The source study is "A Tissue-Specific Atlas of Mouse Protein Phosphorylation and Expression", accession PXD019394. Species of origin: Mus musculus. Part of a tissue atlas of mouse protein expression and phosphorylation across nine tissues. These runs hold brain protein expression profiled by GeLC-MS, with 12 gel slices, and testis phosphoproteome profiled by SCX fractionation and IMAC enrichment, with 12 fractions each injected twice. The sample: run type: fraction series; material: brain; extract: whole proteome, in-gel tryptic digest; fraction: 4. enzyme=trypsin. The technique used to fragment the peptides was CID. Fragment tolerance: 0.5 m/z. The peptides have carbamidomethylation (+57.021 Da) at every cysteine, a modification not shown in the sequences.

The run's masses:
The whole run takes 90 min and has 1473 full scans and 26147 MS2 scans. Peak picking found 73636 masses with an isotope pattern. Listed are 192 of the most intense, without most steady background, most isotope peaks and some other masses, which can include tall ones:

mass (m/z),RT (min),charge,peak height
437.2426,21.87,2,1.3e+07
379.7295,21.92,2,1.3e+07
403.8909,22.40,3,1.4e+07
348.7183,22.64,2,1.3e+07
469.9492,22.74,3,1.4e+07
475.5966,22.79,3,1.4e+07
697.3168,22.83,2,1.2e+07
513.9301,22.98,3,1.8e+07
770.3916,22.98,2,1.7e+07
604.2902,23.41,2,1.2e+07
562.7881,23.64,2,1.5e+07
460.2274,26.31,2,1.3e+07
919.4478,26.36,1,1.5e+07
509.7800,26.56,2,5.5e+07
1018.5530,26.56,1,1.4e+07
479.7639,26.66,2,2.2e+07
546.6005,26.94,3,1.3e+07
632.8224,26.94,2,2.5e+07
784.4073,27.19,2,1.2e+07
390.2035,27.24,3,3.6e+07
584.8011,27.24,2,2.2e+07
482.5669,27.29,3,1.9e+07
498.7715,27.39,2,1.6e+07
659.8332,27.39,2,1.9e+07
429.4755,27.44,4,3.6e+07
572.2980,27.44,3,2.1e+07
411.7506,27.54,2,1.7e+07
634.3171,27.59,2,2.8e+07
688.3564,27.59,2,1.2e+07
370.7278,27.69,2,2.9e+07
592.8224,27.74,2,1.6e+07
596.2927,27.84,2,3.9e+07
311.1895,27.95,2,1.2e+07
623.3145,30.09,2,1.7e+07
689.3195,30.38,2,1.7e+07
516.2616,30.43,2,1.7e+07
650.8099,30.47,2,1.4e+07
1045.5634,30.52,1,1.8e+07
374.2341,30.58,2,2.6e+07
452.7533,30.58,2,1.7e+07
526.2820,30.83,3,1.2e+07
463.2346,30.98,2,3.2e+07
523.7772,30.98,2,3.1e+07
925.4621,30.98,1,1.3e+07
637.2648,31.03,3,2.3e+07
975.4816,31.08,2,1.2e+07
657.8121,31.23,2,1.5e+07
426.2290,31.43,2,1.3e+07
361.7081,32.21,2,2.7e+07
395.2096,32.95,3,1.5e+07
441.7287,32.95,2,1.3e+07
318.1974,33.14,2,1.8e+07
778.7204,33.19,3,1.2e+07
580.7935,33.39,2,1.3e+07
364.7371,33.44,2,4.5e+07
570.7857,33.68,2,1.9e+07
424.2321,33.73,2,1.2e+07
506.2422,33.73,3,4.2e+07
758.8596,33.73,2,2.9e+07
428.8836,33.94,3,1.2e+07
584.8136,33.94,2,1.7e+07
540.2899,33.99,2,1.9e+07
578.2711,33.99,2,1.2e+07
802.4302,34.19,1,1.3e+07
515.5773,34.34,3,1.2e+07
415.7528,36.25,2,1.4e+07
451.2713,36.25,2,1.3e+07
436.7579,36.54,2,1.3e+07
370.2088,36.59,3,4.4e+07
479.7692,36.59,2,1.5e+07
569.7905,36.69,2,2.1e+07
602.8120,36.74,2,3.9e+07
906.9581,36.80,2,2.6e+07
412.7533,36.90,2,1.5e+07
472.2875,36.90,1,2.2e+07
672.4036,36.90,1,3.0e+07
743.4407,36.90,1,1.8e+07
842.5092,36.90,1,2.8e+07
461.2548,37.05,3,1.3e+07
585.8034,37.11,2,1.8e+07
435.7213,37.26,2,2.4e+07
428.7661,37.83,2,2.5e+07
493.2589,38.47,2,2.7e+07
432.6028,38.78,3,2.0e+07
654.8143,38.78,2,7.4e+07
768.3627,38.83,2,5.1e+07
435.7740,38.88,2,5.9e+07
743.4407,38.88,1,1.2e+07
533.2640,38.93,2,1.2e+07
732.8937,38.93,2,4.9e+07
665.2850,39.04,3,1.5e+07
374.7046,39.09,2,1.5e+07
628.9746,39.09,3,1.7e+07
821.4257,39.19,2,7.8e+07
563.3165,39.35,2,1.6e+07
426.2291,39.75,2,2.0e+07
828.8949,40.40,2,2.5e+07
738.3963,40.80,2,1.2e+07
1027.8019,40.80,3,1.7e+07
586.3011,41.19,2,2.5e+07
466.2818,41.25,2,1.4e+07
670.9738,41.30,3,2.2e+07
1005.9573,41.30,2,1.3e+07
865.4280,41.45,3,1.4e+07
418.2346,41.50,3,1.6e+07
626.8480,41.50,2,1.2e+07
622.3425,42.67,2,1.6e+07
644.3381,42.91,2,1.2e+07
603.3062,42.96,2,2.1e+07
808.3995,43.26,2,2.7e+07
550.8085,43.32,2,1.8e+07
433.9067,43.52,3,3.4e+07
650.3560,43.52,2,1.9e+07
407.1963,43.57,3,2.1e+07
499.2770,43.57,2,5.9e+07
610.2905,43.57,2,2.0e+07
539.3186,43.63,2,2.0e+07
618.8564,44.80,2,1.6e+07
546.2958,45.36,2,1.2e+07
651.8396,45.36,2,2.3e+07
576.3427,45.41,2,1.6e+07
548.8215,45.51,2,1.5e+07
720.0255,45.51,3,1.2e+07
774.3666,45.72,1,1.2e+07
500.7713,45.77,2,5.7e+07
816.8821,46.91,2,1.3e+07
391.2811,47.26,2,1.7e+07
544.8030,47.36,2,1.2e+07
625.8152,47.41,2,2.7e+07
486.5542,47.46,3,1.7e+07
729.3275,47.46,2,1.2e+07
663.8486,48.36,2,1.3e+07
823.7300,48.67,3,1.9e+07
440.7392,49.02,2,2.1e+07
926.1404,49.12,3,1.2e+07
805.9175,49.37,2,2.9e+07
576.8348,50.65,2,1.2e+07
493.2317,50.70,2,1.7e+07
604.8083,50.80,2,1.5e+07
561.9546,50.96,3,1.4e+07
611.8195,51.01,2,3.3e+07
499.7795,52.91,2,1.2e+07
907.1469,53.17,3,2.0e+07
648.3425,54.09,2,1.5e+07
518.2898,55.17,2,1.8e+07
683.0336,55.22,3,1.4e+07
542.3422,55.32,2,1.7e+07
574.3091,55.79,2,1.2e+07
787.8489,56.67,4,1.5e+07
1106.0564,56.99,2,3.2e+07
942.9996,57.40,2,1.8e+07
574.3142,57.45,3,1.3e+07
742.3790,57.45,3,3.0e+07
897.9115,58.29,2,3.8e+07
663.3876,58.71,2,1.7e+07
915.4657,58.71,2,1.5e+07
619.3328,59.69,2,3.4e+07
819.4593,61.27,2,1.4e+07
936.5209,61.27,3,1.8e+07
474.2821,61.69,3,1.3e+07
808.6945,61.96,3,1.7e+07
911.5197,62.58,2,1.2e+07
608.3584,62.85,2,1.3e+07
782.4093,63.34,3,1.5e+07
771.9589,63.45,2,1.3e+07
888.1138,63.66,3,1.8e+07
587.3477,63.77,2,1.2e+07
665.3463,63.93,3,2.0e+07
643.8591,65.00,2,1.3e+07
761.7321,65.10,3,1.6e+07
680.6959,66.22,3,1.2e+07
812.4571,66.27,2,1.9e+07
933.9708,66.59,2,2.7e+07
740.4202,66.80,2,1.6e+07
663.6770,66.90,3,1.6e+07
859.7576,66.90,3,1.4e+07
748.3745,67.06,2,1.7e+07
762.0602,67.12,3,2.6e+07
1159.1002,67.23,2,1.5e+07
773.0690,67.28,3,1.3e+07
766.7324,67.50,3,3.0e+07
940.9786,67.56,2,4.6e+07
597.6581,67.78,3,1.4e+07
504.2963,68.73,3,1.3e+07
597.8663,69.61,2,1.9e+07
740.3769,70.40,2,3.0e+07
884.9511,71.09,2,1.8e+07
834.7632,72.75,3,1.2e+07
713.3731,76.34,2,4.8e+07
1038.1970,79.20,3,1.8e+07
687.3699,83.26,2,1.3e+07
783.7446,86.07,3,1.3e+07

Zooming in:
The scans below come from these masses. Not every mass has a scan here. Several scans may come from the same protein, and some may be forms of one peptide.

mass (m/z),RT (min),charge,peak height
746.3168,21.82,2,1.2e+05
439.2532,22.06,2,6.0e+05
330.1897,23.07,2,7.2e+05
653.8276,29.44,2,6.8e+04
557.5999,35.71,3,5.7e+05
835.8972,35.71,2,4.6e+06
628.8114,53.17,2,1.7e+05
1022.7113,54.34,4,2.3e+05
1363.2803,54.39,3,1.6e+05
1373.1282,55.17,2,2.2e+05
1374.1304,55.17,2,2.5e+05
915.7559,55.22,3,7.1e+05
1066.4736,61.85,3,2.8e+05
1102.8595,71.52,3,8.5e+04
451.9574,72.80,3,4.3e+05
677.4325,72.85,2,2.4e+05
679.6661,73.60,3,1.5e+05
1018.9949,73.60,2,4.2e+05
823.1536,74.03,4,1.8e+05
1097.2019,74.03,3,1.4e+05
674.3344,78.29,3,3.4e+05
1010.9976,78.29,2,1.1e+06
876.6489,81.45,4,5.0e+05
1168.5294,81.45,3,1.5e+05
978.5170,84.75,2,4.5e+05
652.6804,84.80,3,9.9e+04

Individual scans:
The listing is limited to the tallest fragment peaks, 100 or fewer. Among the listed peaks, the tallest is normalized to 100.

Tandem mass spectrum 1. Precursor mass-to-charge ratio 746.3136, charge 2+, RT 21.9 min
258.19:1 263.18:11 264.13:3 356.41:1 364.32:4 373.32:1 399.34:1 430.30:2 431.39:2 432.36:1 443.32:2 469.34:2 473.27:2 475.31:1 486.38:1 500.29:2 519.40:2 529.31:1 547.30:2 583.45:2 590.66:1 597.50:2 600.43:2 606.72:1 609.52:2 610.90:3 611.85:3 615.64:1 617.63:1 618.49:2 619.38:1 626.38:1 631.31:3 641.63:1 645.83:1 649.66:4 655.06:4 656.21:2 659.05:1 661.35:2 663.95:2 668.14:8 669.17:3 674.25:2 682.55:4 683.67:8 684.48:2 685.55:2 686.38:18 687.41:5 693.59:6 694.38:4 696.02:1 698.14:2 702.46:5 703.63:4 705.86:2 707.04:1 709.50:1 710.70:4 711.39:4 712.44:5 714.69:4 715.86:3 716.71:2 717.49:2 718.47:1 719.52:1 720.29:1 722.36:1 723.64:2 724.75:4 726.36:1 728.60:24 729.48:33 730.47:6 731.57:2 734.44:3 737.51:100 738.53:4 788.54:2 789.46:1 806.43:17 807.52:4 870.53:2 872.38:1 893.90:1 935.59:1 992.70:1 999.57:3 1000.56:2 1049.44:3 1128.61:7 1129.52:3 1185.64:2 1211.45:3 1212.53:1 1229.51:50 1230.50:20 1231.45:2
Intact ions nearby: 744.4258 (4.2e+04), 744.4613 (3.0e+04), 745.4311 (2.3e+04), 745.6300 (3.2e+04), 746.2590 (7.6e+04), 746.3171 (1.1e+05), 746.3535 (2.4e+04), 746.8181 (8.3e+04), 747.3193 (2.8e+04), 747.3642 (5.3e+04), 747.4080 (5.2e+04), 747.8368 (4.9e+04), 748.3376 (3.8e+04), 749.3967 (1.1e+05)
Peptide call: KGQEGGEPSEETPM(ox)
Probability: 99%
Alternatives: none close
Assigned peaks:
precursor-H2O++ 737.51
b(12) 1229.51
b(12) isotope 1230.50
b(7) 686.38
y(7) 806.43
y(2) 263.18
b(11) 1128.61
b(7) isotope 687.41
y(3) 364.32
y(7) isotope 807.52
b(10) 999.57
b(11) isotope 1129.52
y(10) 1049.44
b(10) isotope 1000.56

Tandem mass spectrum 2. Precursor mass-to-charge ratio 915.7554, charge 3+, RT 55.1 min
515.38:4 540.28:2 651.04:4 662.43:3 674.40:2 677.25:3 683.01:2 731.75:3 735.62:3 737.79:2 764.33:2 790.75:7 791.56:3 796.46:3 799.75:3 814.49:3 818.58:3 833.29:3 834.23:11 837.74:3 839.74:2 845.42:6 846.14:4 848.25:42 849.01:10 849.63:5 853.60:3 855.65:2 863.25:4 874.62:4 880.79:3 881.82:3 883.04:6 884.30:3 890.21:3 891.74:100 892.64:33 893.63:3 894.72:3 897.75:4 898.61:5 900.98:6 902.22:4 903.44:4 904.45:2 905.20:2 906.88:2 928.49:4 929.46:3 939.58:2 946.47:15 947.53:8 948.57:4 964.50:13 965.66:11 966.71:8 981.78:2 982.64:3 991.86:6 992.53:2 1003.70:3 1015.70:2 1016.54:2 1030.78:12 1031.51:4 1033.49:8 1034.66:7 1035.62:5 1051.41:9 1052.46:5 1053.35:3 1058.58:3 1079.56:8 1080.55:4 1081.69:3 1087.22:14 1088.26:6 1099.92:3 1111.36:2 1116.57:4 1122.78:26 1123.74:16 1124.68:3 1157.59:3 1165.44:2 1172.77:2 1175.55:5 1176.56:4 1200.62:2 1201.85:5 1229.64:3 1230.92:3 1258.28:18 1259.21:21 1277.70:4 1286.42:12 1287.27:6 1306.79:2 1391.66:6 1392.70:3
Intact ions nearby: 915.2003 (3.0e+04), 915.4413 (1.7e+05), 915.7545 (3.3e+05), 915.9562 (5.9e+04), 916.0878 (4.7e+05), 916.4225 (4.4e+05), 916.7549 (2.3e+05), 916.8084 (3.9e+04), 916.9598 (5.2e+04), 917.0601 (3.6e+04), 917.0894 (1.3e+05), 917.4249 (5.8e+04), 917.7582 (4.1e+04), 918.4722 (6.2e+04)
Peptide call: WTCTQSSISPQYNICEQM(ox)VQIR
Probability: 99%
Alternatives: none close
Assigned peaks:
y(14)++ 891.74
y(13)++ 848.25
b(8)-H2O 946.47
b(8) 964.50
b(21)++ 1286.42
b(14)++ or b(7)-NH3 834.23
b(9) 1051.41
b(9)-H2O or b(17)-H2O++ 1033.49
y(8) 1079.56
b(9) isotope 1052.46
y(8) isotope 1080.55
y(4) 515.38
b(5) 677.25
y(5) 662.43
b(6) 764.33
y(10) 1306.79

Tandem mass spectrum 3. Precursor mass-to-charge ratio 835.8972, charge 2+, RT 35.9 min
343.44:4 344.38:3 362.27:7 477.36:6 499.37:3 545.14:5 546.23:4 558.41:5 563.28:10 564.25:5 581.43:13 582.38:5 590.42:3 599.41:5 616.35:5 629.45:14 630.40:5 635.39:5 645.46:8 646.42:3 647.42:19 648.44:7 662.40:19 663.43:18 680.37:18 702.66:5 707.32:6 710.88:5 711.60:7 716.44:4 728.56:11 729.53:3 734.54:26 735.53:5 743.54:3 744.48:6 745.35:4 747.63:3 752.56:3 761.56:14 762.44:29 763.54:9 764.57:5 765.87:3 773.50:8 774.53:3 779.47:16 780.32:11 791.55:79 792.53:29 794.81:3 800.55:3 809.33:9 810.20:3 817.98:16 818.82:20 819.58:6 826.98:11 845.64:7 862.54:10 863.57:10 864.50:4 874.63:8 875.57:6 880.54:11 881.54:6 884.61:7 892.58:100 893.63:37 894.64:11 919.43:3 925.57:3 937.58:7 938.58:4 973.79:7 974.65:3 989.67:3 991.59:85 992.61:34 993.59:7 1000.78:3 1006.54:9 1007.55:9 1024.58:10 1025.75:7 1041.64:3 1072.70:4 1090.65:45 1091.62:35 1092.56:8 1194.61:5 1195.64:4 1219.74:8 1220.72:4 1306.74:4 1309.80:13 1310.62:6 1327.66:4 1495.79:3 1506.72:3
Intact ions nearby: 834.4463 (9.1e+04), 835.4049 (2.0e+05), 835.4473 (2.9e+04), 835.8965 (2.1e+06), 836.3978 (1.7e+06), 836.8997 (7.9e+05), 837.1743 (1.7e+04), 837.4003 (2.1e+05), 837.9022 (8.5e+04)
Peptide call: YSNSEVVTGSGLDSQK
Probability: 99%
Alternatives: none close
Assigned peaks:
y(9) 892.58
y(10) 991.59
y(8) 791.55
y(11) 1090.65
y(9) isotope 893.63
y(11) isotope 1091.62
y(10) isotope 992.61
b(7)-NH3 762.44
y(8) isotope 792.53
y(7) 734.54
y(6) 647.42
b(6)-H2O 662.40
b(6) 680.37
b(7) 779.47
b(7)-H2O 761.56
y(6)-H2O 629.45
b(13) 1309.80
b(5) 581.43
b(8) 880.54
precursor-H2O++ 826.98
b(8)-NH3 863.57
b(10) 1024.58
b(8)-H2O 862.54
b(5)-H2O 563.28
b(7)-NH3 isotope 763.54
b(10)-H2O 1006.54
y(8)-H2O 773.50
y(12) 1219.74
y(9)-H2O 874.63
y(3) 362.27
y(6) isotope 648.44
b(9) 937.58
b(10) isotope 1025.75
y(4) 477.36
b(13) isotope 1310.62
b(8) isotope 881.54
b(5) isotope 582.38
y(7) isotope 735.53
b(12) 1194.61
b(9) isotope 938.58
y(7)-H2O 716.44
y(11)-H2O 1072.70
y(13) 1306.74
y(12) isotope 1220.72
b(12) isotope 1195.64
b(8)-NH3 isotope 864.50
y(5) 590.42
b(15)-H2O 1506.72

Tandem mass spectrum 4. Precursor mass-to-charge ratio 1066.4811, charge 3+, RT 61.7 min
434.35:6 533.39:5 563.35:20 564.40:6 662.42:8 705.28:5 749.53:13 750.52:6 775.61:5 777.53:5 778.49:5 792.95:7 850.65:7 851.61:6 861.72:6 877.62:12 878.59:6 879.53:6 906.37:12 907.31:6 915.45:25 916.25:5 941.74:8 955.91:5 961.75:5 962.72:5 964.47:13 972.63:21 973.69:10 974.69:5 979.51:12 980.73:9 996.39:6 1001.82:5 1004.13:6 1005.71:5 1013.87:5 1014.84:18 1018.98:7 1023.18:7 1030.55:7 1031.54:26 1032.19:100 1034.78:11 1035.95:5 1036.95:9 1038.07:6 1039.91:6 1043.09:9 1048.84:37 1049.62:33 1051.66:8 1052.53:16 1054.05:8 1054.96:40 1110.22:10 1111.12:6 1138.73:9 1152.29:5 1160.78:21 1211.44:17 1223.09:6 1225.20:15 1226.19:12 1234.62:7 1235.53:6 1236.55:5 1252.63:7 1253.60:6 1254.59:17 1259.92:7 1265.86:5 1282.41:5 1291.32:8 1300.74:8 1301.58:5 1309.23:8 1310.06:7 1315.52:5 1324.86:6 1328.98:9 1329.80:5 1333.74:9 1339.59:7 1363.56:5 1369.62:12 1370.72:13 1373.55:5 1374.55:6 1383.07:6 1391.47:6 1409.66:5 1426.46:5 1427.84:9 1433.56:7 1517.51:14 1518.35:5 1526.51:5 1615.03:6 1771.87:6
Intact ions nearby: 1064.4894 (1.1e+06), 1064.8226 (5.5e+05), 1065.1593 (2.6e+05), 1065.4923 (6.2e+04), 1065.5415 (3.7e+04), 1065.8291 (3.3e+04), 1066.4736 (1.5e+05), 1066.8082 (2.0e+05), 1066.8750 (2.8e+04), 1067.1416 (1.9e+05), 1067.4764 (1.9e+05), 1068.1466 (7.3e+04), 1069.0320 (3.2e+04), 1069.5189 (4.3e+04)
Peptide call: QTSTDPFTTSSTDPFSASSNSSNTSVETWK
Probability: 90%
Alternatives: none close
Assigned peaks:
y(22)++ 1160.78
y(18)++ 972.63
y(4) 563.35
b(12) 1254.59
y(23)++ 1211.44
b(24)++ 1225.20
y(8) or b(19)-H2O++ 964.47
y(6) or y(14)++ 749.53
b(9) 979.51
b(17)-H2O++ 877.62
b(13) 1369.62
y(21)++ 1110.22
y(10) 1138.73
y(5) 662.42
y(9) 1051.66
y(15)++ 792.95
y(11) 1252.63
y(19)++ 1023.18
y(11)-H2O 1234.62
y(12) 1339.59
b(20)++ 1030.55
y(11) isotope 1253.60
y(3) 434.35
b(17) 1771.87
y(11)-H2O isotope 1235.53
y(4) isotope 564.40
y(13)-NH3 1409.66
b(5) 533.39
b(7) 777.53

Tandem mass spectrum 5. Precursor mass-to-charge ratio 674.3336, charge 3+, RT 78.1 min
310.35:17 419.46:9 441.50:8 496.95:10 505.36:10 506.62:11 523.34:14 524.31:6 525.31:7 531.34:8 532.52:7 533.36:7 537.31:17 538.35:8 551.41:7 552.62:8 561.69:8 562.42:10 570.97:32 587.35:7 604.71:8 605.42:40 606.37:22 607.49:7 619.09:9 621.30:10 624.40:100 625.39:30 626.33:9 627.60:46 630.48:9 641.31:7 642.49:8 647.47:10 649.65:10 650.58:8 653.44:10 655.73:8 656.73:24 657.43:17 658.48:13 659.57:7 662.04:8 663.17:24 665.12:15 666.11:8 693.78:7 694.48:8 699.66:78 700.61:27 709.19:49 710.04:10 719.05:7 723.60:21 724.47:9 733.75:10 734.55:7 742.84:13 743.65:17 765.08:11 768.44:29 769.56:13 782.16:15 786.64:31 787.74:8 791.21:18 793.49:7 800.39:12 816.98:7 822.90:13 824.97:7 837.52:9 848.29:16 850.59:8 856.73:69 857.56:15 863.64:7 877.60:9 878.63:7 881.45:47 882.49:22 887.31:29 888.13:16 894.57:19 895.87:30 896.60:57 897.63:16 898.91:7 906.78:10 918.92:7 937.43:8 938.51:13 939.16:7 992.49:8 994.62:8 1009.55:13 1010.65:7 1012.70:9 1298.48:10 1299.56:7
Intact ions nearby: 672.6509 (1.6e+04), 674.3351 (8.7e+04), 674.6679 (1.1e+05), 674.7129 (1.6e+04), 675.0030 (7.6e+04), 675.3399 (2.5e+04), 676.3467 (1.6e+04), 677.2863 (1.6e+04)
Peptide call: VMGFGLYLMDGNVSNIYK
Probability: 99%
Alternatives: none close
Assigned peaks:
y(5) 624.40
b(13)++ 699.66
b(16)++ 856.73
y(12)++ 709.19
b(8) 881.45
y(11)++ 627.60
b(6) 605.42
y(10)++ 570.97
y(5) isotope 625.39
y(16)++ 895.87
b(7) 768.44
b(8) isotope 882.49
y(6) 723.60
y(8) 894.57
y(2) 310.35
y(4) 537.31
b(7) isotope 769.56
b(14)++ 742.84
y(9) 1009.55
y(9)++ 505.36
y(7)++ 419.46
y(7) 837.52
b(9) 1012.70
y(6) isotope 724.47
y(4) isotope 538.35
b(9)-H2O 994.62
b(8)-H2O 863.64
b(6)-H2O 587.35
y(9) isotope 1010.65

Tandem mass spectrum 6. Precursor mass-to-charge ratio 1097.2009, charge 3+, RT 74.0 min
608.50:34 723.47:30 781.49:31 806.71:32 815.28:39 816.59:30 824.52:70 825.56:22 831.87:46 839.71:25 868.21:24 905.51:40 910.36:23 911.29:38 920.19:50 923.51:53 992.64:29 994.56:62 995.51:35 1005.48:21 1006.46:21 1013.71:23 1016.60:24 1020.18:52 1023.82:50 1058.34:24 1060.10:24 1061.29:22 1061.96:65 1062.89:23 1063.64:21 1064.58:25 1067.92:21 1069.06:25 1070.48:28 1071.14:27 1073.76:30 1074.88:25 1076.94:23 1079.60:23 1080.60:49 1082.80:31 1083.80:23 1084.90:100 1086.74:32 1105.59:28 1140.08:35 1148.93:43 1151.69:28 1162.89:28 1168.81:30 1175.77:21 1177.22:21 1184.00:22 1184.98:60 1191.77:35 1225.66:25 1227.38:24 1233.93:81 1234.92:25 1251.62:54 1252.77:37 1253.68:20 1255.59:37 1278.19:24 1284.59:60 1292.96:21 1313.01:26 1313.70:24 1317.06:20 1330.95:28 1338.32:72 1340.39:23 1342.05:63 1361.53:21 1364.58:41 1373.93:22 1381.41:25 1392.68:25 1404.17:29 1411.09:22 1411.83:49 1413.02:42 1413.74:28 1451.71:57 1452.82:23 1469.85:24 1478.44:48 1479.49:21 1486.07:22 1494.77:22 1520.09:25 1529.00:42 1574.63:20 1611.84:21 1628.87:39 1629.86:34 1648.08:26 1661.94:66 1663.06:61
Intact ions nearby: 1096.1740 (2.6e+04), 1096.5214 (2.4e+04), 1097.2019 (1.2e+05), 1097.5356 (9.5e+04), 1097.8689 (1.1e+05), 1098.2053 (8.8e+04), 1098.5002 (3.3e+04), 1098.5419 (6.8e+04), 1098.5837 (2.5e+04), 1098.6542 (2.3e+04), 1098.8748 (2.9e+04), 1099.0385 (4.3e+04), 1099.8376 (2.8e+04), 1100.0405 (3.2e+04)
Peptide call: GQEHTIDELKQDSFPISLEQAVTDAAMTSK
Probability: 99%
Alternatives: none close
Assigned peaks:
b(19)++ 1084.90
b(22)++ 1233.93
y(8) 824.52
y(16) 1661.94
b(24)++ 1342.05
y(10) 994.56
y(16) isotope 1663.06
b(23)++ 1284.59
y(14) 1451.71
y(12) 1251.62
y(9) 923.51
b(18)++ 1020.18
b(16)++ 920.19
b(27)++ 1478.44
y(16)++ 831.87
b(20)++ 1148.93
b(28)++ 1529.00
b(14) 1628.87
y(23)++ 1255.59
y(12) isotope 1252.77
y(10) isotope 995.51
b(14) isotope 1629.86
y(6) 608.50
b(7) 781.49
y(7) 723.47
b(10) 1151.69
y(11)-NH3 1105.59
y(24)++ 1313.01
y(14) isotope 1452.82
b(8) 910.36
y(8) isotope 825.56
b(9)-H2O 1005.48
b(14)-NH3 1611.84

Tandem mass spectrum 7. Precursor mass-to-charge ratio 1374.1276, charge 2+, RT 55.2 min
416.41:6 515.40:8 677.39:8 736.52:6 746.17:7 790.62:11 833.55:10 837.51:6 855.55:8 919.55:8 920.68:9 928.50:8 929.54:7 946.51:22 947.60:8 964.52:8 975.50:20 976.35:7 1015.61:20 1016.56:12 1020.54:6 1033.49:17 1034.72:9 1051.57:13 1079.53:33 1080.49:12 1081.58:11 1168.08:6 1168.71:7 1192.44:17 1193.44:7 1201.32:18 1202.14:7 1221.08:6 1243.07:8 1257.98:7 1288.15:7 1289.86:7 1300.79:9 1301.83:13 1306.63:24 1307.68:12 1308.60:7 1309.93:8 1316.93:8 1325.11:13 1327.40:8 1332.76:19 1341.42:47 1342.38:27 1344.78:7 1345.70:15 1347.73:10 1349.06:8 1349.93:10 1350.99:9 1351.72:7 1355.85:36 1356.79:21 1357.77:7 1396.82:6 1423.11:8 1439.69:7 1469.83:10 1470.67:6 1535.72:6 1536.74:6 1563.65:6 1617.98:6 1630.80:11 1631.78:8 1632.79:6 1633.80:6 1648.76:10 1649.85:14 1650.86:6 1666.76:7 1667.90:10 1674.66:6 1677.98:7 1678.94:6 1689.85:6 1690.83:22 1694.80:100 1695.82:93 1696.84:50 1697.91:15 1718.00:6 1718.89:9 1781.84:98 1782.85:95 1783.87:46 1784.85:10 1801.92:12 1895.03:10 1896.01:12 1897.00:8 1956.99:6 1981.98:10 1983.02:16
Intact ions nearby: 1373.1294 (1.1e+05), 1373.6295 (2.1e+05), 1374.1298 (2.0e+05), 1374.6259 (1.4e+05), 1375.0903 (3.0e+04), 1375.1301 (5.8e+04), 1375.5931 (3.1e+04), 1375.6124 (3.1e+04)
Peptide call: WTCTQSSISPQYNICEQM(ox)VQIR as its M+2 isotope
Probability: 70%
Alternatives: WTCTQSSISPQYN(deam)ICEQM(ox)VQIR as its M+1 isotope [20%]
Assigned peaks for the leading candidate:
y(13) 1694.80
y(14) 1781.84
y(14) isotope 1782.85
y(13) isotope 1695.82
y(8) 1079.53
y(10) 1306.63
b(8)-H2O 946.51
b(9)-H2O 1033.49
y(9) 1192.44
b(9) 1051.57
y(8) isotope 1080.49
y(15) isotope 1896.01
y(10) isotope 1307.68
y(12)-H2O++ or y(6) 790.62
y(16) 1981.98
b(14)-H2O 1648.76
y(15) 1895.03
y(11) 1469.83
y(4) 515.40
b(8) 964.52
y(7) 919.55
b(8)-H2O isotope 947.60
b(5) 677.39
b(14) 1666.76
y(9) isotope 1193.44
b(6)-H2O 746.17
b(12) 1439.69
y(11) isotope 1470.67
y(3) 416.41
b(13)-NH3 1536.74
b(13)-H2O 1535.72

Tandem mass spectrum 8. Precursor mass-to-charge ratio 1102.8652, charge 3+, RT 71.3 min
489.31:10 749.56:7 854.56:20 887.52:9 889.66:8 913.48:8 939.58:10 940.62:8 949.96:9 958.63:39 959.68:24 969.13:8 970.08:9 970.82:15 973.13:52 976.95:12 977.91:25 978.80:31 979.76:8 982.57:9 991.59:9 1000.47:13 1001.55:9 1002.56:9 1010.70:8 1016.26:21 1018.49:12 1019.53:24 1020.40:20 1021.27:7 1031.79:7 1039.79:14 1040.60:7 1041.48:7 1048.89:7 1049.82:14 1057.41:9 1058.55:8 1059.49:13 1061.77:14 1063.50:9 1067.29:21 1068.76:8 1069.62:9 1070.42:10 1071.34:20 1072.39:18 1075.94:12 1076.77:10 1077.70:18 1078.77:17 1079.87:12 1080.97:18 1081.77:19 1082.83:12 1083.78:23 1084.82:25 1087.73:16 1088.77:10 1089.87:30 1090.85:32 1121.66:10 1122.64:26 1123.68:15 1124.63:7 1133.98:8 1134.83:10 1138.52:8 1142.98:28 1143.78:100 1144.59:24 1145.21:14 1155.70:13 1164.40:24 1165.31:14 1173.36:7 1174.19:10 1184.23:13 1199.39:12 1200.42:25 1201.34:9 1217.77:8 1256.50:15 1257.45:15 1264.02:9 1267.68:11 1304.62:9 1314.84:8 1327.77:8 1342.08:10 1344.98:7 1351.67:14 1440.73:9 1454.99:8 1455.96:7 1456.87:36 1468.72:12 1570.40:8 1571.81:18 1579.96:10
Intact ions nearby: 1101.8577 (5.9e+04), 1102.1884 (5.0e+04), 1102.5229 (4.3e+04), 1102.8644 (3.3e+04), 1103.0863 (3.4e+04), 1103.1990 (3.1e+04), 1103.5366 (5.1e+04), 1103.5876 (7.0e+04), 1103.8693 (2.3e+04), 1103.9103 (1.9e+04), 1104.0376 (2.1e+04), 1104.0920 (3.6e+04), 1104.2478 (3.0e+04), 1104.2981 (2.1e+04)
Peptide call: GQEHTIDELKQ(deam)DSFPISLEQAVTDAAM(ox)TSK
Probability: 25%
Alternatives: GQEHTIDELKQDSFPISLEQAVTDAAM(ox)TSK as its M+1 isotope [10%]; GQEHTIDELKQDSFPISLEQ(deam)AVTDAAM(ox)TSK [5%]
Assigned peaks for the leading candidate:
y(22)++ 1199.39
y(12) 1267.68
y(9) 939.58
b(24)++ 1342.08
y(23)++ 1264.02
y(11) 1138.52
y(10) 1010.70

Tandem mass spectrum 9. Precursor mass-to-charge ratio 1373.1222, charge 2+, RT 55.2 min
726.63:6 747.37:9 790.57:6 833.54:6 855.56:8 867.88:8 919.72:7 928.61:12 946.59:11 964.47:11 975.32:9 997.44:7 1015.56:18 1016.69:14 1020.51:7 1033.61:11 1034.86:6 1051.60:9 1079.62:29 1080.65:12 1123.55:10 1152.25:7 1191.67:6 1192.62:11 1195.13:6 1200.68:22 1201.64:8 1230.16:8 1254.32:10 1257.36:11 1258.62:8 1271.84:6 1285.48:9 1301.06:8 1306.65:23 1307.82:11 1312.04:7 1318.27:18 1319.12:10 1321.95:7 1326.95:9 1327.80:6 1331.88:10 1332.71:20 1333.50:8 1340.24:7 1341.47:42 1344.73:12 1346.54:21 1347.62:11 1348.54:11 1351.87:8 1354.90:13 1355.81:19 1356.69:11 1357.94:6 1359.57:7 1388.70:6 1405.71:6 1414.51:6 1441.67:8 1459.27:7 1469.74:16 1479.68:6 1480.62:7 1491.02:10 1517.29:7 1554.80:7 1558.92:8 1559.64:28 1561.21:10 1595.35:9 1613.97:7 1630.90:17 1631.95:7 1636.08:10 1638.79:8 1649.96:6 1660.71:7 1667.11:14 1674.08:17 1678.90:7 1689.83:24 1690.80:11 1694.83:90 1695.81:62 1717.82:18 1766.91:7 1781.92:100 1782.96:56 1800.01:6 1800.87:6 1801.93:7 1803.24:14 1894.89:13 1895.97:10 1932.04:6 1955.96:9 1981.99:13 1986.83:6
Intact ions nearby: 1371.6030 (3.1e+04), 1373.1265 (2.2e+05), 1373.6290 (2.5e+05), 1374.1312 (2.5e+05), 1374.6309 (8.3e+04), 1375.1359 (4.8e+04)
The same neutral mass as scan 2, in a different charge state and at about the same time. Shared peaks include that scan's b(8), b(9), y(8) and y(10).
Peptide call: WTCTQSSISPQYNICEQM(ox)VQIR
Probability: 99%
Alternatives: none close
Assigned peaks:
y(14) 1781.92
y(13) 1694.83
y(13) isotope 1695.81
y(14) isotope 1782.96
y(8) 1079.62
y(10) 1306.65
y(11) 1469.74
y(15) 1894.89
y(16) 1981.99
y(8) isotope 1080.65
b(8) 964.47
y(10) isotope 1307.82
y(9) 1192.62
y(15) isotope 1895.97
b(16) 1955.96
b(6)-NH3 747.37
b(9) 1051.60
a(14) 1638.79
b(11)-H2O 1258.62
y(6) 790.57

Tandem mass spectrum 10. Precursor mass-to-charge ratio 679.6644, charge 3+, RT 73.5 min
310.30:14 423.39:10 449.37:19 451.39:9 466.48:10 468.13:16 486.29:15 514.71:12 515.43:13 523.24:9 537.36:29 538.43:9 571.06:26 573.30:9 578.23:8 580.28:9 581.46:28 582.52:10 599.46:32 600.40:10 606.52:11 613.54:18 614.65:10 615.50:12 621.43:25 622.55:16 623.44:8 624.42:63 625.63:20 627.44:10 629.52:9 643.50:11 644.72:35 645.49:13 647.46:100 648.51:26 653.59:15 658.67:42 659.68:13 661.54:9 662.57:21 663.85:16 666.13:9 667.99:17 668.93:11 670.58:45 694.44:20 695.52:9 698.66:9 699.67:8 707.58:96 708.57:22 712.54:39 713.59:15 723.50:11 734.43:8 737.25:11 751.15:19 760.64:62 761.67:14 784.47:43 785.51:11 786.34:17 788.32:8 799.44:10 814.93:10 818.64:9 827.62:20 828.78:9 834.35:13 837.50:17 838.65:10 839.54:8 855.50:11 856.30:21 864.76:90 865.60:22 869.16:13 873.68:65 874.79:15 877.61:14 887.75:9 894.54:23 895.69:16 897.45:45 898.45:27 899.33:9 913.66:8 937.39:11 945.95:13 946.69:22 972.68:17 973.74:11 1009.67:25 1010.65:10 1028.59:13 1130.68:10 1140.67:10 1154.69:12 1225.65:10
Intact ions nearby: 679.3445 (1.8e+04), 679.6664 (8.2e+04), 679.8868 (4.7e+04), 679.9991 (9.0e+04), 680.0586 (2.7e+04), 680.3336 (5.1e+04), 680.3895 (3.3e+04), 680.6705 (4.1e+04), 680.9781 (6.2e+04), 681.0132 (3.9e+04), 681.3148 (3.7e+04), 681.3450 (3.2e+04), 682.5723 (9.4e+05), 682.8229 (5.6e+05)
Against scan 5, this peptide measures about 15.99 Da heavier. Shared peaks include scan 5's y(4), y(5), y(6), y(7), y(8), y(9), y(10)++ and y(11)++. Shifted by that mass, divided by the ion's charge: that scan's b(6) to 621.43, b(7) to 784.47, b(8) to 897.45, b(9) to 1028.59, b(13)++ to 707.58.
Peptide call: VM(ox)GFGLYLMDGNVSNIYK
Probability: 99%
Alternatives: none close
Assigned peaks:
b(13)++ 707.58
b(16)++ 864.76
y(5) 624.42
b(8) 897.45
b(7) 784.47
y(4) 537.36
b(8) isotope 898.45
y(10)++ 571.06
b(6) 621.43
y(9) 1009.67
y(8) 894.54
b(14)++ 751.15
y(7) 837.50
y(8) isotope 895.69
y(2) 310.30
b(9) 1028.59
b(7) isotope 785.51
y(6) 723.50
y(9) isotope 1010.65
y(7) isotope 838.65
y(10) 1140.67
y(3) 423.39
y(11)++ 627.44
y(4) isotope 538.43

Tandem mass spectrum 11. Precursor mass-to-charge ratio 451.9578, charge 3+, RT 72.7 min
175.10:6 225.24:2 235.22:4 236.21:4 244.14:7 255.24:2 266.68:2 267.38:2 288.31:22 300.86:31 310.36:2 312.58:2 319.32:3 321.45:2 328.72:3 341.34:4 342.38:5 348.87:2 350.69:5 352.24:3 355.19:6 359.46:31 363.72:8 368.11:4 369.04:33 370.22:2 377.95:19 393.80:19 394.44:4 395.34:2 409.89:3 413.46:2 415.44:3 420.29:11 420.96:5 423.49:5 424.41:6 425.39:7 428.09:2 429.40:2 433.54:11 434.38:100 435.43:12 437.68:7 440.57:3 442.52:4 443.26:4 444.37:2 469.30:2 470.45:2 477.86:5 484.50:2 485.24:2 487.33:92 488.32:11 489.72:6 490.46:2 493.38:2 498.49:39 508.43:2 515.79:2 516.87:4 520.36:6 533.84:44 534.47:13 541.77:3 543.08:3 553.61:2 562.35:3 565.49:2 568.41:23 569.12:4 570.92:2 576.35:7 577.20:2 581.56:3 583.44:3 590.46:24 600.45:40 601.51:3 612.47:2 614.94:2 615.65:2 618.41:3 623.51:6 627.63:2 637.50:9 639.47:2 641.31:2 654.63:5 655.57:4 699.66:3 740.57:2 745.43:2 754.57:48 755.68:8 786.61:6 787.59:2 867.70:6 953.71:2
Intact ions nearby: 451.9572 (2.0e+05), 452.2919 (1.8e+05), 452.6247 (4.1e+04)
Peptide call: KNVLISVLQAIR
Probability: 99%
Alternatives: none close
Assigned peaks:
b(8)++ 434.38
y(4) 487.33
b(7) 754.57
b(10)++ 533.84
y(5) 600.45
b(9)++ 498.49
b(7)-H2O++ 369.04
y(3) 359.46
y(5)++ 300.86
b(11)++ 590.46
b(5) 568.41
y(2) 288.31
b(7)++ 377.95
y(7)++ 393.80
y(4) isotope 488.32
b(6)-H2O 637.50
b(7) isotope 755.68
y(1) 175.10
b(8) 867.70
y(7) 786.61
y(5) isotope 601.51
y(5)-NH3 583.44
b(2)-H2O 225.24
y(7) isotope 787.59

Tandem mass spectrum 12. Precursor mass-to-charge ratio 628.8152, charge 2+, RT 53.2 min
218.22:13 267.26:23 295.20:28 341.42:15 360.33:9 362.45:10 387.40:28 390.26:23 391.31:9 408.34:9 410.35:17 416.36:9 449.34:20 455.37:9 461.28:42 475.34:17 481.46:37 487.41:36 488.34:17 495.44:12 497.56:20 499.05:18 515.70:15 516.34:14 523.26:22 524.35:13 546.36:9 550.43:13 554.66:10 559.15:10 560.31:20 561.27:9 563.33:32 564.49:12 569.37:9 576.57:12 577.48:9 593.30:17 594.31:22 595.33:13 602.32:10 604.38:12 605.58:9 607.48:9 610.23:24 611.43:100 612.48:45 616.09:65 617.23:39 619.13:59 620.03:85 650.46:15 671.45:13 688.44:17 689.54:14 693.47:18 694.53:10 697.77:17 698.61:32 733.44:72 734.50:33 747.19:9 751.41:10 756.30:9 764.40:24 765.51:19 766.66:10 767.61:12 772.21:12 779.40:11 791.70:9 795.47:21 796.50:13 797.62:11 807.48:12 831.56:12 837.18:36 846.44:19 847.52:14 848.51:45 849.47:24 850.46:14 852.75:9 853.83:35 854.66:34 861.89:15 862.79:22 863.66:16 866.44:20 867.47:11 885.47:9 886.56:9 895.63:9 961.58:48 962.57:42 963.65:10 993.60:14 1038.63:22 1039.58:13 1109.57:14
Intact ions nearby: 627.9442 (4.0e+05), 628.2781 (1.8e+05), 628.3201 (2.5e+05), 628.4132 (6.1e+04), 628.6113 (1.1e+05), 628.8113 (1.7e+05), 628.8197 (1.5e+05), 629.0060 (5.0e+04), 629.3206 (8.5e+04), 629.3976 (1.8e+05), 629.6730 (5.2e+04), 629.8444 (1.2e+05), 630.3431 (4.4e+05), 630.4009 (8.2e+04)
Peptide call: FDFLVANSQSK as its M+1 isotope
Probability: 55%
Alternatives: none close
Assigned peaks:
y(7) 733.44
precursor-H2O++ 619.13
y(7) isotope 734.50
y(5) 563.33
b(4) 523.26
y(4) 449.34
y(8) 846.44
b(6) 693.47
b(3) 410.35
y(9) 993.60
b(10) 1109.57
y(5) isotope 564.49
b(7) 807.48
b(5)-H2O 604.38
b(6) isotope 694.53

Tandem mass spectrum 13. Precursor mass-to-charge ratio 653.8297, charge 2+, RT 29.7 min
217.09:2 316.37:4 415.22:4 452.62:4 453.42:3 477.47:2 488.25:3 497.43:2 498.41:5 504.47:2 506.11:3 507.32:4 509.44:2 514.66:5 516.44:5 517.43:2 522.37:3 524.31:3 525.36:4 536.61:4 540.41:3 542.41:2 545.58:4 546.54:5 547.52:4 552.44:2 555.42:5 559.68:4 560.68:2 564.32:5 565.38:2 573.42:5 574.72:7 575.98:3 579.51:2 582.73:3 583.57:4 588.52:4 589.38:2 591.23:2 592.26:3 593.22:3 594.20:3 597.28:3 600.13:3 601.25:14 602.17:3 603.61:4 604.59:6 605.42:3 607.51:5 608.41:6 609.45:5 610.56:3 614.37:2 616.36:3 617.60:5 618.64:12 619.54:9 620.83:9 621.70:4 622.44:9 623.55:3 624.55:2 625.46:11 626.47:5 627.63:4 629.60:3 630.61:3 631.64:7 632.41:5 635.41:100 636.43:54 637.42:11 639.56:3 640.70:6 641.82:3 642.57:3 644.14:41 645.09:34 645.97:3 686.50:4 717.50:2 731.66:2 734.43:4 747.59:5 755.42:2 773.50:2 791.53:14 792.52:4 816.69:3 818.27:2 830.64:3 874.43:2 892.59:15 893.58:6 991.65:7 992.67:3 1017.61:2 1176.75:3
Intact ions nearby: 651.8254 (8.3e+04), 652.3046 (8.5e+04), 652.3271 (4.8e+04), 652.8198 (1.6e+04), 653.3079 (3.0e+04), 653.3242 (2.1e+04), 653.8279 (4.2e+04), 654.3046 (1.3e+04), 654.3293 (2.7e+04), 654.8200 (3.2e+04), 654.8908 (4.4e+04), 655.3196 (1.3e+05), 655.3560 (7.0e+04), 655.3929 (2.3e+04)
Against scan 3, this peptide measures about 364.13 Da lighter. The peaks in common include that scan's y(4), y(7), y(8), y(9) and y(10). Moved by the same mass: scan 3's b(5) to 217.09 (b(2) here), b(6) to 316.37 (b(3) here), b(7) to 415.22 (b(4) here), b(8) to 516.44 (b(5) here), b(12) to 830.64 (b(9) here).
Peptide call: SEVVTGSGLDSQK
Probability: 99%
Alternatives: none close
Assigned peaks:
y(9) 892.59
y(8) 791.53
y(10) 991.65
y(9) isotope 893.58
b(5) 516.44
b(5)-H2O 498.41
b(6)-H2O 555.42
y(8) isotope 792.52
b(3) 316.37
y(7) 734.43
b(4) 415.22
y(10) isotope 992.67
b(9) 830.64
b(2) 217.09
y(4) 477.47
b(5) isotope 517.43
y(8)-H2O 773.50

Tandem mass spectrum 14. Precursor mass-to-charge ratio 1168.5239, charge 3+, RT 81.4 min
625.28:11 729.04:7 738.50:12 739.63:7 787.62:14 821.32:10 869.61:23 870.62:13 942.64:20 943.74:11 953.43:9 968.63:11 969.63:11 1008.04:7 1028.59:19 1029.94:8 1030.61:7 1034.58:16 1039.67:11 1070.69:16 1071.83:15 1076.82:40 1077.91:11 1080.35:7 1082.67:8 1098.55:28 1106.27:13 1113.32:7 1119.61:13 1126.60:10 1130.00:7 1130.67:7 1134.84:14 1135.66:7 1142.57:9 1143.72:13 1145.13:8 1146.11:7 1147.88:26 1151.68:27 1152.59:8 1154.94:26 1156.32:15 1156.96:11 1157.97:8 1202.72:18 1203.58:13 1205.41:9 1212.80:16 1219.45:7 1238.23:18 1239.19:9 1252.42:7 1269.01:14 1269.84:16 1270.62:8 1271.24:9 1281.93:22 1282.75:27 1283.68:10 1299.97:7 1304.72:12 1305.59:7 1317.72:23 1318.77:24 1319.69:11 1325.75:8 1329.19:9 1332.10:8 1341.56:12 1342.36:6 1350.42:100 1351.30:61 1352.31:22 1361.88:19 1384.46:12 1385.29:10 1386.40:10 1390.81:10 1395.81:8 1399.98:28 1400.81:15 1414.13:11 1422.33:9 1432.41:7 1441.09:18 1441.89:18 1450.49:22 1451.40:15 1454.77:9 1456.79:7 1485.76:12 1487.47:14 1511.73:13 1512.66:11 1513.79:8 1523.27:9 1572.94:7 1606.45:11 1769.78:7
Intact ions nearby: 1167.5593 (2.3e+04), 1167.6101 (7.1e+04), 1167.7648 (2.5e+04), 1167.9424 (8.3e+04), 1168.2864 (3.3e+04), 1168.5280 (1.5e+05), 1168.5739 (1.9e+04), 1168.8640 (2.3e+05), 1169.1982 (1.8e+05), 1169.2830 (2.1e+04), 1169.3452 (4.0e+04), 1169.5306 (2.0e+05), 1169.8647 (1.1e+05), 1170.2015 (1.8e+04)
Peptide call: YIEQATVHSSMNEMLEEGHDYAVMLYTWR
Probability: 99%
Alternatives: none close
Assigned peaks:
y(22)++ 1350.42
y(27)+++ 1076.82
y(23)++ 1399.98
b(20)++ 1151.68
y(10) 1317.72
y(6) 869.61
y(21)++ 1281.93
y(24)++ 1450.49
b(8) 942.64
b(12) 1361.88
y(9) 1202.72
y(20)++ 1238.23
b(22)++ 1269.01
y(6) isotope 870.62
y(12) 1511.73
y(9) isotope 1203.58
y(5) 738.50
y(25)++ 1485.76
b(8) isotope 943.74
y(8) 1039.67
y(7) 968.63
y(12) isotope 1512.66
y(11) 1454.77
y(5) isotope 739.63

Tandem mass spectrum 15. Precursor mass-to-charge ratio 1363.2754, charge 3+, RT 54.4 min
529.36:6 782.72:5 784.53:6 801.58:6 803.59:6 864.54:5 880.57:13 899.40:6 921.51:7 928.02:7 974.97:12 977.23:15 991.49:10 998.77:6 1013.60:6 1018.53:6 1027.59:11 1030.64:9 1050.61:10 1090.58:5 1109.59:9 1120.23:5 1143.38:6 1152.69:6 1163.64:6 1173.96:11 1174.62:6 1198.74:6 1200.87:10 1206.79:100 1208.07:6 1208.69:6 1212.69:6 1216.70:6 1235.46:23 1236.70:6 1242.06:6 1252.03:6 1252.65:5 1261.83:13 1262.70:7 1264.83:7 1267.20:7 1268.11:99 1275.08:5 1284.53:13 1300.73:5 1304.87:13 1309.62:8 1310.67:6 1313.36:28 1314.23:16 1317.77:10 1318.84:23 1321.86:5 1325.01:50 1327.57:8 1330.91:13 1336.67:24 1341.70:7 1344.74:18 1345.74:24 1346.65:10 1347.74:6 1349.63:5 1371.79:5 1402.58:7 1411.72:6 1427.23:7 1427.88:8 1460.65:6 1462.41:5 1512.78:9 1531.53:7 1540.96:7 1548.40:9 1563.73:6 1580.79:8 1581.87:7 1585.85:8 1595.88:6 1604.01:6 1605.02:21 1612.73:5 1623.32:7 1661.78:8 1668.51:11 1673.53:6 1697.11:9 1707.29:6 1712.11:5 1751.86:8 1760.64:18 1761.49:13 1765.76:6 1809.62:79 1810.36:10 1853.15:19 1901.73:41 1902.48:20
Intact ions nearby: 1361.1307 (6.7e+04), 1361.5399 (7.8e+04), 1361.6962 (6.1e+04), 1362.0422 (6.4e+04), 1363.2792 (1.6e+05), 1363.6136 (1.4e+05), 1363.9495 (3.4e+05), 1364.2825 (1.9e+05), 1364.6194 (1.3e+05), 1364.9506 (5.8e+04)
Peptide call: ASQPSPPAQEAGYSTLAQSYTPDHPSELPEEPSSPQER and a sodium ion in place of a proton (+21.982 Da), position not fixed by the fragments
Probability: 90%
Alternatives: none close
Assigned peaks:
y(33)+++ 1206.79
y(35)+++ 1268.11
y(33)++ 1809.62
y(35)++ 1901.73
y(34)++ 1853.15
y(32)++ 1760.64
y(17)++ 977.23
b(13) 1284.53
y(18)++ 1027.59
y(28)++ 1548.40
y(27)++ 1512.78
b(16) 1585.85
y(4) 529.36
y(22)++ 1252.03
y(20)++ 1152.69
y(14)-H2O 1563.73
y(21)++ 1216.70
y(29)++ 1612.73
b(9) 864.54
b(14) 1371.79

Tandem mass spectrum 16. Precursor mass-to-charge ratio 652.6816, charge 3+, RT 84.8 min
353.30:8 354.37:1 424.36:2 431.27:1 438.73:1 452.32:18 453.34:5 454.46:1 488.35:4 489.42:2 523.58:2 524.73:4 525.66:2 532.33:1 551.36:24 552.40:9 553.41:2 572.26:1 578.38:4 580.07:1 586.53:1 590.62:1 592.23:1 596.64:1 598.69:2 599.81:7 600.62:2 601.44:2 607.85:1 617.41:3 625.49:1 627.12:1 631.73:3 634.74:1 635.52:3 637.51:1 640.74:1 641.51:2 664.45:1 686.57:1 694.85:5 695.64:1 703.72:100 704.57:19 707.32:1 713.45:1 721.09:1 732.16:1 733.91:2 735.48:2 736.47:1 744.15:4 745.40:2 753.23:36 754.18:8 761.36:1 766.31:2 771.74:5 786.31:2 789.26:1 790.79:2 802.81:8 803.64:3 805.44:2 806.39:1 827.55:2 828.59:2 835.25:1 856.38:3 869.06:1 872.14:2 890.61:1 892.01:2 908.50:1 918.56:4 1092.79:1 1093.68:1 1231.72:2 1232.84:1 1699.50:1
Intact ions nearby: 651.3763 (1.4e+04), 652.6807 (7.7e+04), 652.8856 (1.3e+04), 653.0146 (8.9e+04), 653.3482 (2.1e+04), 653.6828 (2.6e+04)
Peptide call: (pyro)-QLQVVPLFGDM(ox)QIELAR
Probability: 99%
Alternatives: none close
Assigned peaks:
y(12)++ 703.72
y(13)++ 753.23
b(5) 551.36
b(4) 452.32
b(5) isotope 552.40
b(3) 353.30
y(14)++ 802.81
b(4) isotope 453.34
y(9)++ 524.73
y(4) 488.35
y(13)-H2O++ 744.15
y(5) 601.44
a(4) 424.36
y(4) isotope 489.42
b(3) isotope 354.37

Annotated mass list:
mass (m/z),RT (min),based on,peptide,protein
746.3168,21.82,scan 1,KGQEGGEPSEETPM(ox),P2ry12
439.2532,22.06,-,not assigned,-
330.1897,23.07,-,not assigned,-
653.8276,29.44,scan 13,SEVVTGSGLDSQK,Cyfip2
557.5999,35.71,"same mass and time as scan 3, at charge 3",YSNSEVVTGSGLDSQK,Cyfip2
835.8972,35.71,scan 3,YSNSEVVTGSGLDSQK,Cyfip2
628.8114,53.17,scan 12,FDFLVANSQSK as its M+1 isotope (uncertain),"Synrg, if the peptide is right"
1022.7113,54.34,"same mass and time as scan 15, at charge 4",ASQPSPPAQEAGYSTLAQSYTPDHPSELPEEPSSPQER + a sodium ion in place of a proton (+21.982 Da) (site open),Map2
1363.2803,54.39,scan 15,"ASQPSPPAQEAGYSTLAQSYTPDHPSELPEEPSSPQER, carrying a sodium ion in place of a proton (+21.982 Da) at an undetermined site",Map2
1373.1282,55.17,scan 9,WTCTQSSISPQYNICEQM(ox)VQIR,Cyfip2
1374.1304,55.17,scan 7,WTCTQSSISPQYNICEQM(ox)VQIR as its M+2 isotope (uncertain),Cyfip2
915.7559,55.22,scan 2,WTCTQSSISPQYNICEQM(ox)VQIR,Cyfip2
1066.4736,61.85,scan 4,QTSTDPFTTSSTDPFSASSNSSNTSVETWK,Eps15
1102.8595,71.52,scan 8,GQEHTIDELKQ(deam)DSFPISLEQAVTDAAM(ox)TSK (only a guess),"Map2, if the peptide is right"
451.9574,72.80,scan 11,KNVLISVLQAIR,Cyfip2
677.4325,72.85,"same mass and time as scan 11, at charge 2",KNVLISVLQAIR,Cyfip2
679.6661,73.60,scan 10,VM(ox)GFGLYLMDGNVSNIYK,Cyfip2
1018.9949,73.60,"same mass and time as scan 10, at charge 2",VM(ox)GFGLYLMDGNVSNIYK,Cyfip2
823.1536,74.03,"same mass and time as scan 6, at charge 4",GQEHTIDELKQDSFPISLEQAVTDAAMTSK,Map2
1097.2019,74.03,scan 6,GQEHTIDELKQDSFPISLEQAVTDAAMTSK,Map2
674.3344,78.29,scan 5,VMGFGLYLMDGNVSNIYK,Cyfip2
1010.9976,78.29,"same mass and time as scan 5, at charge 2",VMGFGLYLMDGNVSNIYK,Cyfip2
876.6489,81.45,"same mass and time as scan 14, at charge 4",YIEQATVHSSMNEMLEEGHDYAVMLYTWR,Cyfip2
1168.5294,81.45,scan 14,YIEQATVHSSMNEMLEEGHDYAVMLYTWR,Cyfip2
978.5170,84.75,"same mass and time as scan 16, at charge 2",(pyro)-QLQVVPLFGDM(ox)QIELAR,Cyfip2 (or a close relative)
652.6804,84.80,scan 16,(pyro)-QLQVVPLFGDM(ox)QIELAR,Cyfip2 (or a close relative)

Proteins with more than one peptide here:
- Scans 2, 3, 5, 7, 9, 10, 11, 13, 14 and 16: 7 peptides of Cytoplasmic FMR1-interacting protein 2 (Cyfip2, Q5SQX6). These scans cover residues 59-87, 266-283, 301-317, 332-353, 366-381 and 503-514 of its 1253 residues. 1 of the peptides could also come from a close relative.
- Scans 6 and 15: 2 peptides of Microtubule-associated protein 2 (Map2, P20357). These scans cover residues 484-513 and 622-659 of its 1828 residues. Scan 8 may belong here too.